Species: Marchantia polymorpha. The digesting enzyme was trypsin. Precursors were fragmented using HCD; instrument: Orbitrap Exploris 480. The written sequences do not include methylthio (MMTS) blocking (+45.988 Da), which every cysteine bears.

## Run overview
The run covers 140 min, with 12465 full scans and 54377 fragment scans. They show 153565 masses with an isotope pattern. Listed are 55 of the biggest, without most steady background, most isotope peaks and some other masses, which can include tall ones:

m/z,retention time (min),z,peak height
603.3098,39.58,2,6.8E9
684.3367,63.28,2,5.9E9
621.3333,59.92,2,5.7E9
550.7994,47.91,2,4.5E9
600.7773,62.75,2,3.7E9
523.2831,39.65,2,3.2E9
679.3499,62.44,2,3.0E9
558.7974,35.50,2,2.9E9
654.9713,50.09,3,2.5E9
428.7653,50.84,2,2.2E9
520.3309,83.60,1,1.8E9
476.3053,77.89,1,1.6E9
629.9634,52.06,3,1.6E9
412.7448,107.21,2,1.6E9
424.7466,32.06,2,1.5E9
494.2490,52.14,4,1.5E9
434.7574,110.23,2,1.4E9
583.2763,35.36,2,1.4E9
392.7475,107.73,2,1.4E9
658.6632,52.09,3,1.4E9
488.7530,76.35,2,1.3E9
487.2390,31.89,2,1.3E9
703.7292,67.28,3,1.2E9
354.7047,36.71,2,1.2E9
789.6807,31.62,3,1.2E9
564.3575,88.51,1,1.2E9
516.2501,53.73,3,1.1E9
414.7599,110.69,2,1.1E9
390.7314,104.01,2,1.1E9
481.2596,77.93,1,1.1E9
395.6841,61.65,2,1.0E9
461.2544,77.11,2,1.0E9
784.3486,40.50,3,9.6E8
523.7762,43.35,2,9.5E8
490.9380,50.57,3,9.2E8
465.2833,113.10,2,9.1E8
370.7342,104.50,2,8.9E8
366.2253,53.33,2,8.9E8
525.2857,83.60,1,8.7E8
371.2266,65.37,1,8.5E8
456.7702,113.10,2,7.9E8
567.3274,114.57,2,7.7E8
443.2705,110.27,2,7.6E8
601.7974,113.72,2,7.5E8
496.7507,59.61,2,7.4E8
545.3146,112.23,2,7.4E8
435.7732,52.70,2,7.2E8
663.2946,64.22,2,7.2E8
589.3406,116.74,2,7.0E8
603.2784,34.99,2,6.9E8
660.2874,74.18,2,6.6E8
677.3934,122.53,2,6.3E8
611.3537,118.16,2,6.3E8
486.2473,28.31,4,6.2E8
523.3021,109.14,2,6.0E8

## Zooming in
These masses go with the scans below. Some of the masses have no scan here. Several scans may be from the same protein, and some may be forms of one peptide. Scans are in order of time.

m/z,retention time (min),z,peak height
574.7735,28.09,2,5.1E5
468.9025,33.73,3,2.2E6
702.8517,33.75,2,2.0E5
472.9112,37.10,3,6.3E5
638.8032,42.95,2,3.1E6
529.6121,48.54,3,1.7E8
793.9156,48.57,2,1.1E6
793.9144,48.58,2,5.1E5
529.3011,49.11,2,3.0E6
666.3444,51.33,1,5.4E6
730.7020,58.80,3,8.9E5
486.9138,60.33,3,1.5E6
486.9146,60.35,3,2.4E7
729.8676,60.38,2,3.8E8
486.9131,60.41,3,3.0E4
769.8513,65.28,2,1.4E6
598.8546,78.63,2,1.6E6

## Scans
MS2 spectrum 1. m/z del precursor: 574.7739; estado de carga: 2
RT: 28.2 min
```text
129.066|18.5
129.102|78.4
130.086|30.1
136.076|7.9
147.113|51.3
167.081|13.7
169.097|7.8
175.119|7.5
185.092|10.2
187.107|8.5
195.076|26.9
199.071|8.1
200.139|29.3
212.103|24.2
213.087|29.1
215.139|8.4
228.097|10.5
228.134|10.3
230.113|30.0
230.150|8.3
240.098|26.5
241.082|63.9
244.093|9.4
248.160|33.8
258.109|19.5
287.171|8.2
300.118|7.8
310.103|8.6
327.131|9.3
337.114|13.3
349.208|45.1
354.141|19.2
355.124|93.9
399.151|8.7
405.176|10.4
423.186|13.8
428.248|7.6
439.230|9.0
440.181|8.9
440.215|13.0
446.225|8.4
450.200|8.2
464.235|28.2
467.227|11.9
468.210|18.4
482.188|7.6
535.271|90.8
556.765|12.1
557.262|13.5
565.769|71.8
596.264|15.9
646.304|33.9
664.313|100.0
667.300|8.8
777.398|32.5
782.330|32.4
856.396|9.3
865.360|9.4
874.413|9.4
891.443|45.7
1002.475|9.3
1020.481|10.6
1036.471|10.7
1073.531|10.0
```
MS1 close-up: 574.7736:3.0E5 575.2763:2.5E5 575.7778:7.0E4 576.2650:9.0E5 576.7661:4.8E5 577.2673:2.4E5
Interpreted peaks: 129.102 -> y1-18; 130.086 -> y1-17; 147.113 -> y1; 200.139 -> int(NL-28); 228.134 -> int(NL); 230.113 -> a2; 230.150 -> y2-18; 240.098 -> b2-18; 241.082 -> b2-17; 244.093 -> int(EN); 248.160 -> y2; 258.109 -> b2; 349.208 -> y3; 354.141 -> b3-18; 355.124 -> b3-17; 446.225 -> y8^2; 464.235 -> y4; 467.227 -> b4-18; 468.210 -> b4-17; 535.271 -> y5; 565.769 -> prec-18^2; 596.264 -> b5-18; 646.304 -> y6-18; 664.313 -> y6; 667.300 -> b6-18; 777.398 -> y7; 782.330 -> b7-18; 874.413 -> y8-17; 891.443 -> y8; 1002.475 -> y9-18; 1020.481 -> y9
Peptide: QENLEADTTK
Assignment confidence: firm
From: Inward rectifier potassium channel C-terminal domain-containing protein (AXG93_3426s1310, A0A176VC05)

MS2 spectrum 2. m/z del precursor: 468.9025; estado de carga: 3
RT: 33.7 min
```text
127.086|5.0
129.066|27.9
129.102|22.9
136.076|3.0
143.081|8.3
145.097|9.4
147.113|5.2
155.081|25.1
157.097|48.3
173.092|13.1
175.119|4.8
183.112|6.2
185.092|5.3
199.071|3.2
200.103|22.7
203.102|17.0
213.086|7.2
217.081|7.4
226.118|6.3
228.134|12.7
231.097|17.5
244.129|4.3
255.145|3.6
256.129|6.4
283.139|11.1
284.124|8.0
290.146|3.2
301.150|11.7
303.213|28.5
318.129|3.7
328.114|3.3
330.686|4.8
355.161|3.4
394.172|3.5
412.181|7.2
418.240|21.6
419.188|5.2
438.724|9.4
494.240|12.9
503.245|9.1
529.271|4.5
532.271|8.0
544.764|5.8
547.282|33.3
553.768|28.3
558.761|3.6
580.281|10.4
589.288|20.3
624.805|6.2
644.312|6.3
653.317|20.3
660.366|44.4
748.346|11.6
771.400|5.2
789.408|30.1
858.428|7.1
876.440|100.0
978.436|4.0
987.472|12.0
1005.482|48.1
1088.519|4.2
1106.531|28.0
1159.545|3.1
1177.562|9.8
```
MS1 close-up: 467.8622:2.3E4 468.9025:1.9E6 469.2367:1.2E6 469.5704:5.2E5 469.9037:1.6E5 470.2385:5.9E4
Interpreted peaks: 129.066 -> int(GA); 129.102 -> a2; 143.081 -> int(AA); 145.097 -> int(AT-28); 147.113 -> y1; 155.081 -> int(AT-18); 157.097 -> b2; 173.092 -> int(AT); 199.071 -> int(ES-18); 200.103 -> int(GAA); 203.102 -> int(TE-28); 213.086 -> int(TE-18); 217.081 -> int(ES); 226.118 -> int(AAT-18); 228.134 -> b3; 231.097 -> int(TE); 244.129 -> int(AAT); 301.150 -> int(GAAT); 303.213 -> y2; 318.129 -> int(TES); 330.686 -> y5^2; 418.240 -> y3; 438.724 -> y7^2; 494.240 -> y8-18^2; 503.245 -> y8^2; 529.271 -> y4-18; 544.764 -> y9-18^2; 547.282 -> y4; 553.768 -> y9^2; 580.281 -> y10-18^2; 589.288 -> y10^2; 624.805 -> y11^2; 644.312 -> y12-18^2; 653.317 -> y12^2; 660.366 -> y5; 771.400 -> y6-18; 789.408 -> y6; 876.440 -> y7; 1005.482 -> y8; 1088.519 -> y9-18; 1106.531 -> y9; 1177.562 -> y10
Peptide: VGAATESELEDRK
Assignment confidence: firm
From: RuBisCO large subunit-binding protein subunit alpha, chloroplastic (AXG93_509s1240, A0A176WBB0)

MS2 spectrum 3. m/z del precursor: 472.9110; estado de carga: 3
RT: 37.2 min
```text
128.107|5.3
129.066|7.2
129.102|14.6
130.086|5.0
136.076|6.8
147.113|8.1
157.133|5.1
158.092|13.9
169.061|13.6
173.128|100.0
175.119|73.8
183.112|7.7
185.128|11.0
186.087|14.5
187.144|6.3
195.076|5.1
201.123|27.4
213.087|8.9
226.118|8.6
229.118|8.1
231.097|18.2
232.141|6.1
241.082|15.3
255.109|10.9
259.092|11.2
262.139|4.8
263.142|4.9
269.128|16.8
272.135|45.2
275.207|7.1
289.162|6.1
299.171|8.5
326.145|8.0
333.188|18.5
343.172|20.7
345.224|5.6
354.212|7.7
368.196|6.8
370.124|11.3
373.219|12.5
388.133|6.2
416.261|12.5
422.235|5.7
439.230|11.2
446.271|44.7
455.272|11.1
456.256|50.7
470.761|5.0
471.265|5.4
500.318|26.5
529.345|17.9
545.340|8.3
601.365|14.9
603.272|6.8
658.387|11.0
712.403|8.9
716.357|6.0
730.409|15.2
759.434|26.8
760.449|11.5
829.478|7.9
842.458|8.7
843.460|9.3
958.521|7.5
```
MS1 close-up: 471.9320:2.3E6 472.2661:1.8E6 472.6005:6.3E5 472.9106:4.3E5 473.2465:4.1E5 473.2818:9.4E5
Interpreted peaks: 129.102 -> y1-18; 130.086 -> y1-17; 147.113 -> y1; 173.128 -> a2; 183.112 -> b2-18; 201.123 -> b2; 275.207 -> y2; 354.212 -> int(PQK); 370.124 -> int(EEE-18); 388.133 -> int(EEE); 470.761 -> y8-18^2; 471.265 -> y8-18^2+i; 500.318 -> y4; 601.365 -> y5; 712.403 -> y6-18; 730.409 -> y6; 829.478 -> y7; 958.521 -> y8
Peptide: SIEEEVETPQKK
Assignment confidence: firm
From: Nucleolar protein 56 (AXG93_2415s1090, A0A176VUP9)

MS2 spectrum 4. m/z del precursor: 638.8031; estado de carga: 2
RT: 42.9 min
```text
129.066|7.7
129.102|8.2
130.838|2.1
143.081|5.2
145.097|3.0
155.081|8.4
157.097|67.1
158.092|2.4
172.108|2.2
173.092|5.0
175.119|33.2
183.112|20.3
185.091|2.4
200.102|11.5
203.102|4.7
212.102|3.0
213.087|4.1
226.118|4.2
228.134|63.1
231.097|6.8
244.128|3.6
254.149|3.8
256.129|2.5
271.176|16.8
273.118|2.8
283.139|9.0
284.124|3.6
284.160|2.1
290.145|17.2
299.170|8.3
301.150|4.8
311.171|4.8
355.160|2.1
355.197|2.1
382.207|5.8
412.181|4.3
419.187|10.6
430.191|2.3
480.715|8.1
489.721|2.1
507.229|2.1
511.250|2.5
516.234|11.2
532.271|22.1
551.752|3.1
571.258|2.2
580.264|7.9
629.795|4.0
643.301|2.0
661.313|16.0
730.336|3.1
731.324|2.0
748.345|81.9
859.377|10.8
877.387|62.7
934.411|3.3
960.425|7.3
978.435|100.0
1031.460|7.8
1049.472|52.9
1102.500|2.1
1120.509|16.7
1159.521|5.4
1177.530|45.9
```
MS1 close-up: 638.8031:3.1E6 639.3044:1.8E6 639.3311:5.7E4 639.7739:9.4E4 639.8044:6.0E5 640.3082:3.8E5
Compared with scan 2, this peptide measures about 128.09 Da lighter. The peaks in common include that scan's b2 and b3. Moved by the same mass: that scan's y2 to 175.119 (y1 here), y3 to 290.145 (y2 here), y4 to 419.187 (y3 here), y5 to 532.271 (y4 here), y6 to 661.313 (y5 here).
Interpreted peaks: 129.066 -> int(GA); 129.102 -> a2; 143.081 -> int(AA); 145.097 -> int(AT-28); 155.081 -> int(AT-18); 157.097 -> b2; 158.092 -> y1-17; 173.092 -> int(AT); 175.119 -> y1; 200.102 -> int(GAA); 203.102 -> int(TE-28); 213.087 -> int(TE-18); 226.118 -> int(AAT-18); 228.134 -> b3; 231.097 -> int(TE); 244.128 -> int(AAT); 271.176 -> a4; 273.118 -> y2-17; 290.145 -> y2; 299.170 -> b4; 301.150 -> int(GAAT); 382.207 -> b5-18; 419.187 -> y3; 430.191 -> y7-18^2; 480.715 -> y8-18^2; 489.721 -> y8^2; 511.250 -> b6-18; 516.234 -> y9-18^2; 532.271 -> y4; 551.752 -> y10-18^2; 580.264 -> y11-18^2; 629.795 -> prec-18^2; 643.301 -> y5-18; 661.313 -> y5; 730.336 -> y6-18; 731.324 -> y6-17; 748.345 -> y6; 859.377 -> y7-18; 877.387 -> y7; 960.425 -> y8-18; 978.435 -> y8; 1031.460 -> y9-18; 1049.472 -> y9; 1120.509 -> y10; 1159.521 -> y11-18; 1177.530 -> y11
Peptide: VGAATESELEDR
Assignment confidence: firm
From: RuBisCO large subunit-binding protein subunit alpha, chloroplastic (AXG93_509s1240, A0A176WBB0)

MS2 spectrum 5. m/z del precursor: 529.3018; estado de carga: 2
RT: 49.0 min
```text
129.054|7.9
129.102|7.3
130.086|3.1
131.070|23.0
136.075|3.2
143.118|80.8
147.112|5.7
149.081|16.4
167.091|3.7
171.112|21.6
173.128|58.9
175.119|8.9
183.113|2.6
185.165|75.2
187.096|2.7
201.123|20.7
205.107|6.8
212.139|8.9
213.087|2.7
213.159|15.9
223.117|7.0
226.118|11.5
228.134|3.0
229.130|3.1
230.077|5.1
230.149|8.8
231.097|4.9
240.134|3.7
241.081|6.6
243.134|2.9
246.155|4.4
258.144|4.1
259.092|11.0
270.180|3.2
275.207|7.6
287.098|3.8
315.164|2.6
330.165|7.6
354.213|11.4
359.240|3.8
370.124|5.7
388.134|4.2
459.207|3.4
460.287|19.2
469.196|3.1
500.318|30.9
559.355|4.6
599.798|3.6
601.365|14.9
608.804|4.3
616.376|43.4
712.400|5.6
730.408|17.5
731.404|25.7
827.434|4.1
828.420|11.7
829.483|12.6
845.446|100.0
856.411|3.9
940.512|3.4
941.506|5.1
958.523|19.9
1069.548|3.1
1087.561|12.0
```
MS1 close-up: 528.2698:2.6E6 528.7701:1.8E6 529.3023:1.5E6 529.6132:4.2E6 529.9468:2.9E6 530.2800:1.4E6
Interpreted peaks: 173.128 -> int(VT-28); 175.119 -> y1; 183.113 -> int(VT-18); 185.165 -> a2; 201.123 -> int(VT); 213.159 -> b2; 228.134 -> int(IN); 229.130 -> y2-17; 230.077 -> int(ND); 246.155 -> y2; 287.098 -> int(NDG); 359.240 -> y3; 460.287 -> y4; 559.355 -> y5; 616.376 -> y6; 731.404 -> y7; 827.434 -> y8-18; 828.420 -> y8-17; 845.446 -> y8; 940.512 -> y9-18; 941.506 -> y9-17; 958.523 -> y9
Peptide: VINDGVTIAR
Assignment confidence: firm
From: RuBisCO large subunit-binding protein subunit alpha, chloroplastic (AXG93_509s1240, A0A176WBB0)
Likely interfering peptide: AVSIEEEVETPQKK (3+), giving 147.112 -> y1; 171.112 -> b2; 258.144 -> b3; 275.207 -> y2; 500.318 -> y4; 601.365 -> y5; 730.408 -> y6; 1087.561 -> y9

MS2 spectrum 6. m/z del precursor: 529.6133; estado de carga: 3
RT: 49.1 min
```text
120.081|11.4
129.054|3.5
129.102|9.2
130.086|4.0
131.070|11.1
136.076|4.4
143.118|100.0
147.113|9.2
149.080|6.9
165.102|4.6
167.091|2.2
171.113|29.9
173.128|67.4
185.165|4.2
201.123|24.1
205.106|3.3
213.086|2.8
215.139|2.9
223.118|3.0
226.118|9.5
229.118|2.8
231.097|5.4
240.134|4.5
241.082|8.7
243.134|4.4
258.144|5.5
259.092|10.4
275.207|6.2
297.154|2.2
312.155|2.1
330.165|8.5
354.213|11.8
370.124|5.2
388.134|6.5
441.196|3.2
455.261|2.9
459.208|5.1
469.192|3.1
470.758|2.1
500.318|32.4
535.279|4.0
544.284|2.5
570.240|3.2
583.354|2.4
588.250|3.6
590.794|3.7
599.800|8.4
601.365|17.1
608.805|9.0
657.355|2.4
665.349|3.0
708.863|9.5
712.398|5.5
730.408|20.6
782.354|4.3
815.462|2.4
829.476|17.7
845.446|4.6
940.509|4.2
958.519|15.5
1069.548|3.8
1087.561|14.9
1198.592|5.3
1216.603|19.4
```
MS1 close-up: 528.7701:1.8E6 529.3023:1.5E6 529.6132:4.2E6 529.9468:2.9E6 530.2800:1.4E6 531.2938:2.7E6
Relative to scan 3, this peptide measures about 170.11 Da heavier. Shared peaks include that scan's y1, y2, y4, y5, y6, y7 and y8.
Interpreted peaks: 129.102 -> y1-18; 130.086 -> y1-17; 143.118 -> a2; 147.113 -> y1; 171.113 -> b2; 173.128 -> int(SI-28); 201.123 -> int(SI); 213.086 -> int(ET-18); 215.139 -> int(IE-28); 226.118 -> int(PQ); 229.118 -> int(EV); 231.097 -> int(ET); 240.134 -> b3-18; 241.082 -> int(EE-18); 243.134 -> int(IE); 258.144 -> b3; 259.092 -> int(EE); 275.207 -> y2; 312.155 -> int(SIE-18); 330.165 -> int(SIE); 354.213 -> int(PQK); 370.124 -> int(EEE-18); 388.134 -> int(EEE); 455.261 -> int(TPQK); 459.208 -> int(SIEE); 470.758 -> y8-18^2; 500.318 -> y4; 535.279 -> y9-18^2; 544.284 -> y9^2; 583.354 -> y5-18; 599.800 -> y10-18^2; 601.365 -> y5; 608.805 -> y10^2; 665.349 -> y11^2; 708.863 -> y12^2; 712.398 -> y6-18; 730.408 -> y6; 829.476 -> y7; 940.509 -> y8-18; 958.519 -> y8; 1069.548 -> y9-18; 1087.561 -> y9; 1198.592 -> y10-18; 1216.603 -> y10
Peptide: AVSIEEEVETPQKK
Assignment confidence: firm
From: Nucleolar protein 56 (AXG93_2415s1090, A0A176VUP9)

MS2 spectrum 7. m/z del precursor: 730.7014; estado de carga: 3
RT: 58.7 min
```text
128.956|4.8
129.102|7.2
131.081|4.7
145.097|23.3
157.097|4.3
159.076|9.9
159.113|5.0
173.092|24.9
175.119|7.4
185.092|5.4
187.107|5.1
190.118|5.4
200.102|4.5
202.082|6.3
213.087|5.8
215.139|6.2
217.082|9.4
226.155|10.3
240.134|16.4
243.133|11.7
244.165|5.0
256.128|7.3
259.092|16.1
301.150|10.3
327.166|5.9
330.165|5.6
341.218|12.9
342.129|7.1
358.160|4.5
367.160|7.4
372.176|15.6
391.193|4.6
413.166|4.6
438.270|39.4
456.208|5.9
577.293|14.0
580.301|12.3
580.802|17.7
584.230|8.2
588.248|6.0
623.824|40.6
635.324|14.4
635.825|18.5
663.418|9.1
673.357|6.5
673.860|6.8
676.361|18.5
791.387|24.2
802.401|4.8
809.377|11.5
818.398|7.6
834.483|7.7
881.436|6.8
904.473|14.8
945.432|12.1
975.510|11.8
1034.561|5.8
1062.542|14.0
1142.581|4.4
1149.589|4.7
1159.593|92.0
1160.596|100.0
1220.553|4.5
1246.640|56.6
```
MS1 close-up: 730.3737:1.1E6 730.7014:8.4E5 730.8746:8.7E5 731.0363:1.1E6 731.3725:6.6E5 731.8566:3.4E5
Interpreted peaks: 129.102 -> y1-18; 131.081 -> a2; 159.076 -> b2; 226.155 -> y2-18; 240.134 -> b3-18; 244.165 -> y2; 327.166 -> b4-18; 330.165 -> int(SEI); 341.218 -> y3; 342.129 -> int(PDE); 358.160 -> int(EEV); 372.176 -> int(EIE); 413.166 -> int(PDEA); 438.270 -> y4; 456.208 -> b5-18; 584.230 -> int(PDEAGN); 623.824 -> y12^2; 663.418 -> y6; 673.357 -> y13^2; 673.860 -> y13^2+i; 802.401 -> y15^2; 834.483 -> y8; 1034.561 -> y10; 1149.589 -> y11; 1246.640 -> y12
Peptide: ASVSEIEEVPDEAGNPKPPPK
Assignment confidence: firm
From: Inward rectifier potassium channel C-terminal domain-containing protein (AXG93_3426s1310, A0A176VC05)

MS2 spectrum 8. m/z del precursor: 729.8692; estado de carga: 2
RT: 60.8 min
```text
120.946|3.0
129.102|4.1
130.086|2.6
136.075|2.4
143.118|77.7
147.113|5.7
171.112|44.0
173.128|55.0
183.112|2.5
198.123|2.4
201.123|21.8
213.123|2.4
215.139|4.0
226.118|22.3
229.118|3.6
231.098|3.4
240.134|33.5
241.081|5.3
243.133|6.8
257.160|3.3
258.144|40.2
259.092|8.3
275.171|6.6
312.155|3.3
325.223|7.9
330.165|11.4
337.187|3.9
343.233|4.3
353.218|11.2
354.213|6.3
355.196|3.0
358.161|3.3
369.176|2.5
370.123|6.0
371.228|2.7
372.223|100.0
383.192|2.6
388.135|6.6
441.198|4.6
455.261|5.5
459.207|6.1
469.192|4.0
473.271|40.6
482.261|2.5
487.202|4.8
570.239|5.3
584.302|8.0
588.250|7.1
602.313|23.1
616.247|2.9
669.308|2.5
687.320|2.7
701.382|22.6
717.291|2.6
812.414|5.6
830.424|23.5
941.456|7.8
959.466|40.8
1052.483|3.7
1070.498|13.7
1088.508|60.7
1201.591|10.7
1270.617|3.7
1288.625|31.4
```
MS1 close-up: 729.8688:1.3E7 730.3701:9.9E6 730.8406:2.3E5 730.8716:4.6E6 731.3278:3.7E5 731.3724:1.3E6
Compared with scan 6, this peptide measures about 128.09 Da lighter. Recurring here: scan 6's b2, b3 and y1. Shifted by that mass: that scan's y4 to 372.223 (y3 here), y5 to 473.271 (y4 here), y6 to 602.313 (y5 here), y7 to 701.382 (y6 here), y8 to 830.424 (y7 here).
Interpreted peaks: 129.102 -> y1-18; 130.086 -> y1-17; 143.118 -> a2; 147.113 -> y1; 171.112 -> b2; 173.128 -> int(SI-28); 183.112 -> int(SI-18); 198.123 -> int(PQ-28); 201.123 -> int(SI); 215.139 -> int(IE-28); 226.118 -> int(PQ); 229.118 -> int(EV); 231.098 -> int(ET); 240.134 -> b3-18; 241.081 -> int(EE-18); 243.133 -> int(IE); 257.160 -> y2-18; 258.144 -> b3; 259.092 -> int(EE); 275.171 -> y2; 312.155 -> int(SIE-18); 330.165 -> int(SIE); 343.233 -> a4; 353.218 -> b4-18; 354.213 -> y3-18; 355.196 -> y3-17; 358.161 -> int(EEV); 370.123 -> int(EEE-18); 371.228 -> b4; 372.223 -> y3; 388.135 -> int(EEE); 455.261 -> y4-18; 459.207 -> int(SIEE); 473.271 -> y4; 482.261 -> b5-18; 487.202 -> int(EEEV); 584.302 -> y5-18; 602.313 -> y5; 701.382 -> y6; 812.414 -> y7-18; 830.424 -> y7; 941.456 -> y8-18; 959.466 -> y8; 1070.498 -> y9-18; 1088.508 -> y9; 1201.591 -> y10; 1270.617 -> y11-18; 1288.625 -> y11
Peptide: AVSIEEEVETPQK
Assignment confidence: firm
From: Nucleolar protein 56 (AXG93_2415s1090, A0A176VUP9)

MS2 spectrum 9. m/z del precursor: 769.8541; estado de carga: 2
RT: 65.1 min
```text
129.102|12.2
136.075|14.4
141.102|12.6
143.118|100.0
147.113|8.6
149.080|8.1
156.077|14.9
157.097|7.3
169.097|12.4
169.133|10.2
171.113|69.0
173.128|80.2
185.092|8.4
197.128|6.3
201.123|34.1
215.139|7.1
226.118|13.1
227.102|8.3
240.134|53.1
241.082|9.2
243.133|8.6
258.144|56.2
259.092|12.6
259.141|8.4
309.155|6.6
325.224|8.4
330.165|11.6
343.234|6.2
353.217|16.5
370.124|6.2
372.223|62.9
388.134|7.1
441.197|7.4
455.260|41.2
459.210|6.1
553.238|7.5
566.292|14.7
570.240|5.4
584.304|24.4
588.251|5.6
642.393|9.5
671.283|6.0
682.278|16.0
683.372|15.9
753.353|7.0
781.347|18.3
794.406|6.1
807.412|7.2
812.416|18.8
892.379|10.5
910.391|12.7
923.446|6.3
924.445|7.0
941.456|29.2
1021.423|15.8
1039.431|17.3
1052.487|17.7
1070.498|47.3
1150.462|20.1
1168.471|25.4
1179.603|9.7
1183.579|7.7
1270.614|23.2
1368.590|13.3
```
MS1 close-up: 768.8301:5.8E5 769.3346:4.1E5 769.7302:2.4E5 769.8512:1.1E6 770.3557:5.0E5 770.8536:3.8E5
Against scan 8, this peptide measures about 79.97 Da heavier. Recurring here: that scan's b2, b3, y1 and y3. Shifted by that mass: scan 8's y4 to 553.238, y5 to 682.278, y6 to 781.347, y7 to 910.391, y8 to 1039.431.
Interpreted peaks: 129.102 -> y1-18; 143.118 -> a2; 147.113 -> y1; 171.113 -> b2; 173.128 -> int(SI-28); 201.123 -> int(SI); 215.139 -> int(IE-28); 226.118 -> int(PQ); 240.134 -> b3-18; 241.082 -> int(EE-18); 243.133 -> int(IE); 258.144 -> b3; 259.092 -> int(EE); 330.165 -> int(SIE); 353.217 -> b4-18; 370.124 -> int(EEE-18); 372.223 -> y3; 388.134 -> int(EEE); 455.260 -> y4-98; 459.210 -> int(SIEE); 553.238 -> y4; 584.304 -> y5-98; 682.278 -> y5; 683.372 -> y6-98; 781.347 -> y6; 812.416 -> y7-98; 892.379 -> y7-18; 910.391 -> y7; 941.456 -> y8-98; 1021.423 -> y8-18; 1039.431 -> y8; 1070.498 -> y9-98; 1150.462 -> y9-18; 1168.471 -> y9; 1183.579 -> y10-98; 1270.614 -> y11-98; 1368.590 -> y11
Peptide: AVSIEEEVET[Phospho]PQK
Assignment confidence: firm
From: Nucleolar protein 56 (AXG93_2415s1090, A0A176VUP9)

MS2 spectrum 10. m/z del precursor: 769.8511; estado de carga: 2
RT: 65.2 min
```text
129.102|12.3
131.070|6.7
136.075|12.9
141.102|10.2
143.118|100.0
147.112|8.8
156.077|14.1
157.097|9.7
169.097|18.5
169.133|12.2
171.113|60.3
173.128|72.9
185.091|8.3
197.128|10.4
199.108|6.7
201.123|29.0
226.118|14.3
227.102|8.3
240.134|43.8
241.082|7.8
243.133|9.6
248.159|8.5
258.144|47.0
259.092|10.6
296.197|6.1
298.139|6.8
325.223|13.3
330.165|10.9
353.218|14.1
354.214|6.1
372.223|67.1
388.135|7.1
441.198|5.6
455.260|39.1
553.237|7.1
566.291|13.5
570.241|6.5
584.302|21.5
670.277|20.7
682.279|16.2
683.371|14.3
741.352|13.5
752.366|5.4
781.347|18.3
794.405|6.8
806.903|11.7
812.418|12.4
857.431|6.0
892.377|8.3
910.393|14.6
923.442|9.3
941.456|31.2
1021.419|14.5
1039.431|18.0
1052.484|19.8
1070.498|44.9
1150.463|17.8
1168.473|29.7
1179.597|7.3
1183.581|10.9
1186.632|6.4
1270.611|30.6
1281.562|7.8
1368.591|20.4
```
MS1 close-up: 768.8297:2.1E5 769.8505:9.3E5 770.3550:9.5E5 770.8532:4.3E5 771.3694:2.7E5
The same precursor as scan 9 and at about the same time. Shared peaks include scan 9's y3, y4, y5, y6, y7, y8, y9 and y11.
Interpreted peaks: 129.102 -> y1-18; 143.118 -> a2; 147.112 -> y1; 171.113 -> b2; 173.128 -> int(SI-28); 201.123 -> int(SI); 226.118 -> int(PQ); 240.134 -> b3-18; 241.082 -> int(EE-18); 243.133 -> int(IE); 258.144 -> b3; 259.092 -> int(EE); 330.165 -> int(SIE); 353.218 -> b4-18; 354.214 -> y3-18; 372.223 -> y3; 388.135 -> int(EEE); 455.260 -> y4-98; 553.237 -> y4; 584.302 -> y5-98; 682.279 -> y5; 683.371 -> y6-98; 781.347 -> y6; 812.418 -> y7-98; 857.431 -> b8; 892.377 -> y7-18; 910.393 -> y7; 941.456 -> y8-98; 1021.419 -> y8-18; 1039.431 -> y8; 1070.498 -> y9-98; 1150.463 -> y9-18; 1168.473 -> y9; 1183.581 -> y10-98; 1270.611 -> y11-98; 1281.562 -> y10; 1368.591 -> y11
Peptide: AVSIEEEVET[Phospho]PQK
Assignment confidence: firm
From: Nucleolar protein 56 (AXG93_2415s1090, A0A176VUP9)

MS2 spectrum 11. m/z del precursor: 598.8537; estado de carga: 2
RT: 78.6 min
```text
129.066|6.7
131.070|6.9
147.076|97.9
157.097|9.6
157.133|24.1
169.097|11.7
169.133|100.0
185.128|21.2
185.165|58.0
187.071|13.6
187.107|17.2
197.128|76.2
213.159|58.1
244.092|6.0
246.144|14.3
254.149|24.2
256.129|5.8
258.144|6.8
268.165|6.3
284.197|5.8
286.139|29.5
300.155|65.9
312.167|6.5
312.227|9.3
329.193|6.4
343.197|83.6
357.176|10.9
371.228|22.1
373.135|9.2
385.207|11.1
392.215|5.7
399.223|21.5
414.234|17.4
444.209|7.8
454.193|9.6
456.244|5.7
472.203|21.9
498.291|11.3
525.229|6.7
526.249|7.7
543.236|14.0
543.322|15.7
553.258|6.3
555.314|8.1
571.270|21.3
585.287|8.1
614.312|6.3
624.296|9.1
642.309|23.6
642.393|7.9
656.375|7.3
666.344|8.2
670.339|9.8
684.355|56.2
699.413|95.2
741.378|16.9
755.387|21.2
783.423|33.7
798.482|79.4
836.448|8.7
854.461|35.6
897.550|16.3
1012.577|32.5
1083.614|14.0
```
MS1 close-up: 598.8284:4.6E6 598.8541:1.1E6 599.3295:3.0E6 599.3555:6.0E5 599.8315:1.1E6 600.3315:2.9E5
Interpreted peaks: 157.133 -> a2; 185.128 -> b2; 258.144 -> int(GVT); 268.165 -> int(LGP); 286.139 -> int(ADV); 300.155 -> b3; 312.167 -> y3-17; 329.193 -> y3; 371.228 -> a4; 385.207 -> int(ADVV); 399.223 -> b4; 498.291 -> b5; 543.322 -> y5; 555.314 -> b6; 642.393 -> y6; 699.413 -> y7; 798.482 -> y8; 897.550 -> y9; 1012.577 -> y10; 1083.614 -> y11
Peptide: LADVVGVTLGPR
Assignment confidence: firm
From: RuBisCO large subunit-binding protein subunit alpha, chloroplastic (AXG93_509s1240, A0A176WBB0)

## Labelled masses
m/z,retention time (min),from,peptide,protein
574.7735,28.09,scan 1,QENLEADTTK,Inward rectifier potassium channel C-terminal domain-containing protein (A0A176VC05)
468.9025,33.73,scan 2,VGAATESELEDRK,"RuBisCO large subunit-binding protein subunit alpha, chloroplastic (A0A176WBB0)"
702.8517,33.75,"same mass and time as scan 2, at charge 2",VGAATESELEDRK,"RuBisCO large subunit-binding protein subunit alpha, chloroplastic (A0A176WBB0)"
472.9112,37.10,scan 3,SIEEEVETPQKK,Nucleolar protein 56 (A0A176VUP9)
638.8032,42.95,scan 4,VGAATESELEDR,"RuBisCO large subunit-binding protein subunit alpha, chloroplastic (A0A176WBB0)"
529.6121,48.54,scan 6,AVSIEEEVETPQKK,Nucleolar protein 56 (A0A176VUP9)
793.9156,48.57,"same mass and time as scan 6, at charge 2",AVSIEEEVETPQKK,Nucleolar protein 56 (A0A176VUP9)
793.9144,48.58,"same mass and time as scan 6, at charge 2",AVSIEEEVETPQKK,Nucleolar protein 56 (A0A176VUP9)
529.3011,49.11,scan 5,VINDGVTIAR,"RuBisCO large subunit-binding protein subunit alpha, chloroplastic (A0A176WBB0)"
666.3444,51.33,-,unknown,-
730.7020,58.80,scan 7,ASVSEIEEVPDEAGNPKPPPK,Inward rectifier potassium channel C-terminal domain-containing protein (A0A176VC05)
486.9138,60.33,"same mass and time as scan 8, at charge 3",AVSIEEEVETPQK,Nucleolar protein 56 (A0A176VUP9)
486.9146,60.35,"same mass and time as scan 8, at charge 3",AVSIEEEVETPQK,Nucleolar protein 56 (A0A176VUP9)
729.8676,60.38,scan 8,AVSIEEEVETPQK,Nucleolar protein 56 (A0A176VUP9)
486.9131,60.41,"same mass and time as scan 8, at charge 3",AVSIEEEVETPQK,Nucleolar protein 56 (A0A176VUP9)
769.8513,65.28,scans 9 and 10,AVSIEEEVET[Phospho]PQK,Nucleolar protein 56 (A0A176VUP9)
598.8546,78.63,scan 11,LADVVGVTLGPR,"RuBisCO large subunit-binding protein subunit alpha, chloroplastic (A0A176WBB0)"

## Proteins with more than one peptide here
- Scans 1 and 7: 2 peptides of Inward rectifier potassium channel C-terminal domain-containing protein (AXG93_3426s1310, A0A176VC05). These scans cover residues 185-194 and 362-382 of its 896 residues.
- Scans 2, 4, 5 and 11: 4 peptides of RuBisCO large subunit-binding protein subunit alpha, chloroplastic (AXG93_509s1240, A0A176WBB0). These scans cover residues 87-98, 112-121 and 444-456 of its 605 residues.
- Scans 3, 6, 8, 9 and 10: 3 peptides of Nucleolar protein 56 (AXG93_2415s1090, A0A176VUP9). These scans cover residues 595-608 of its 618 residues.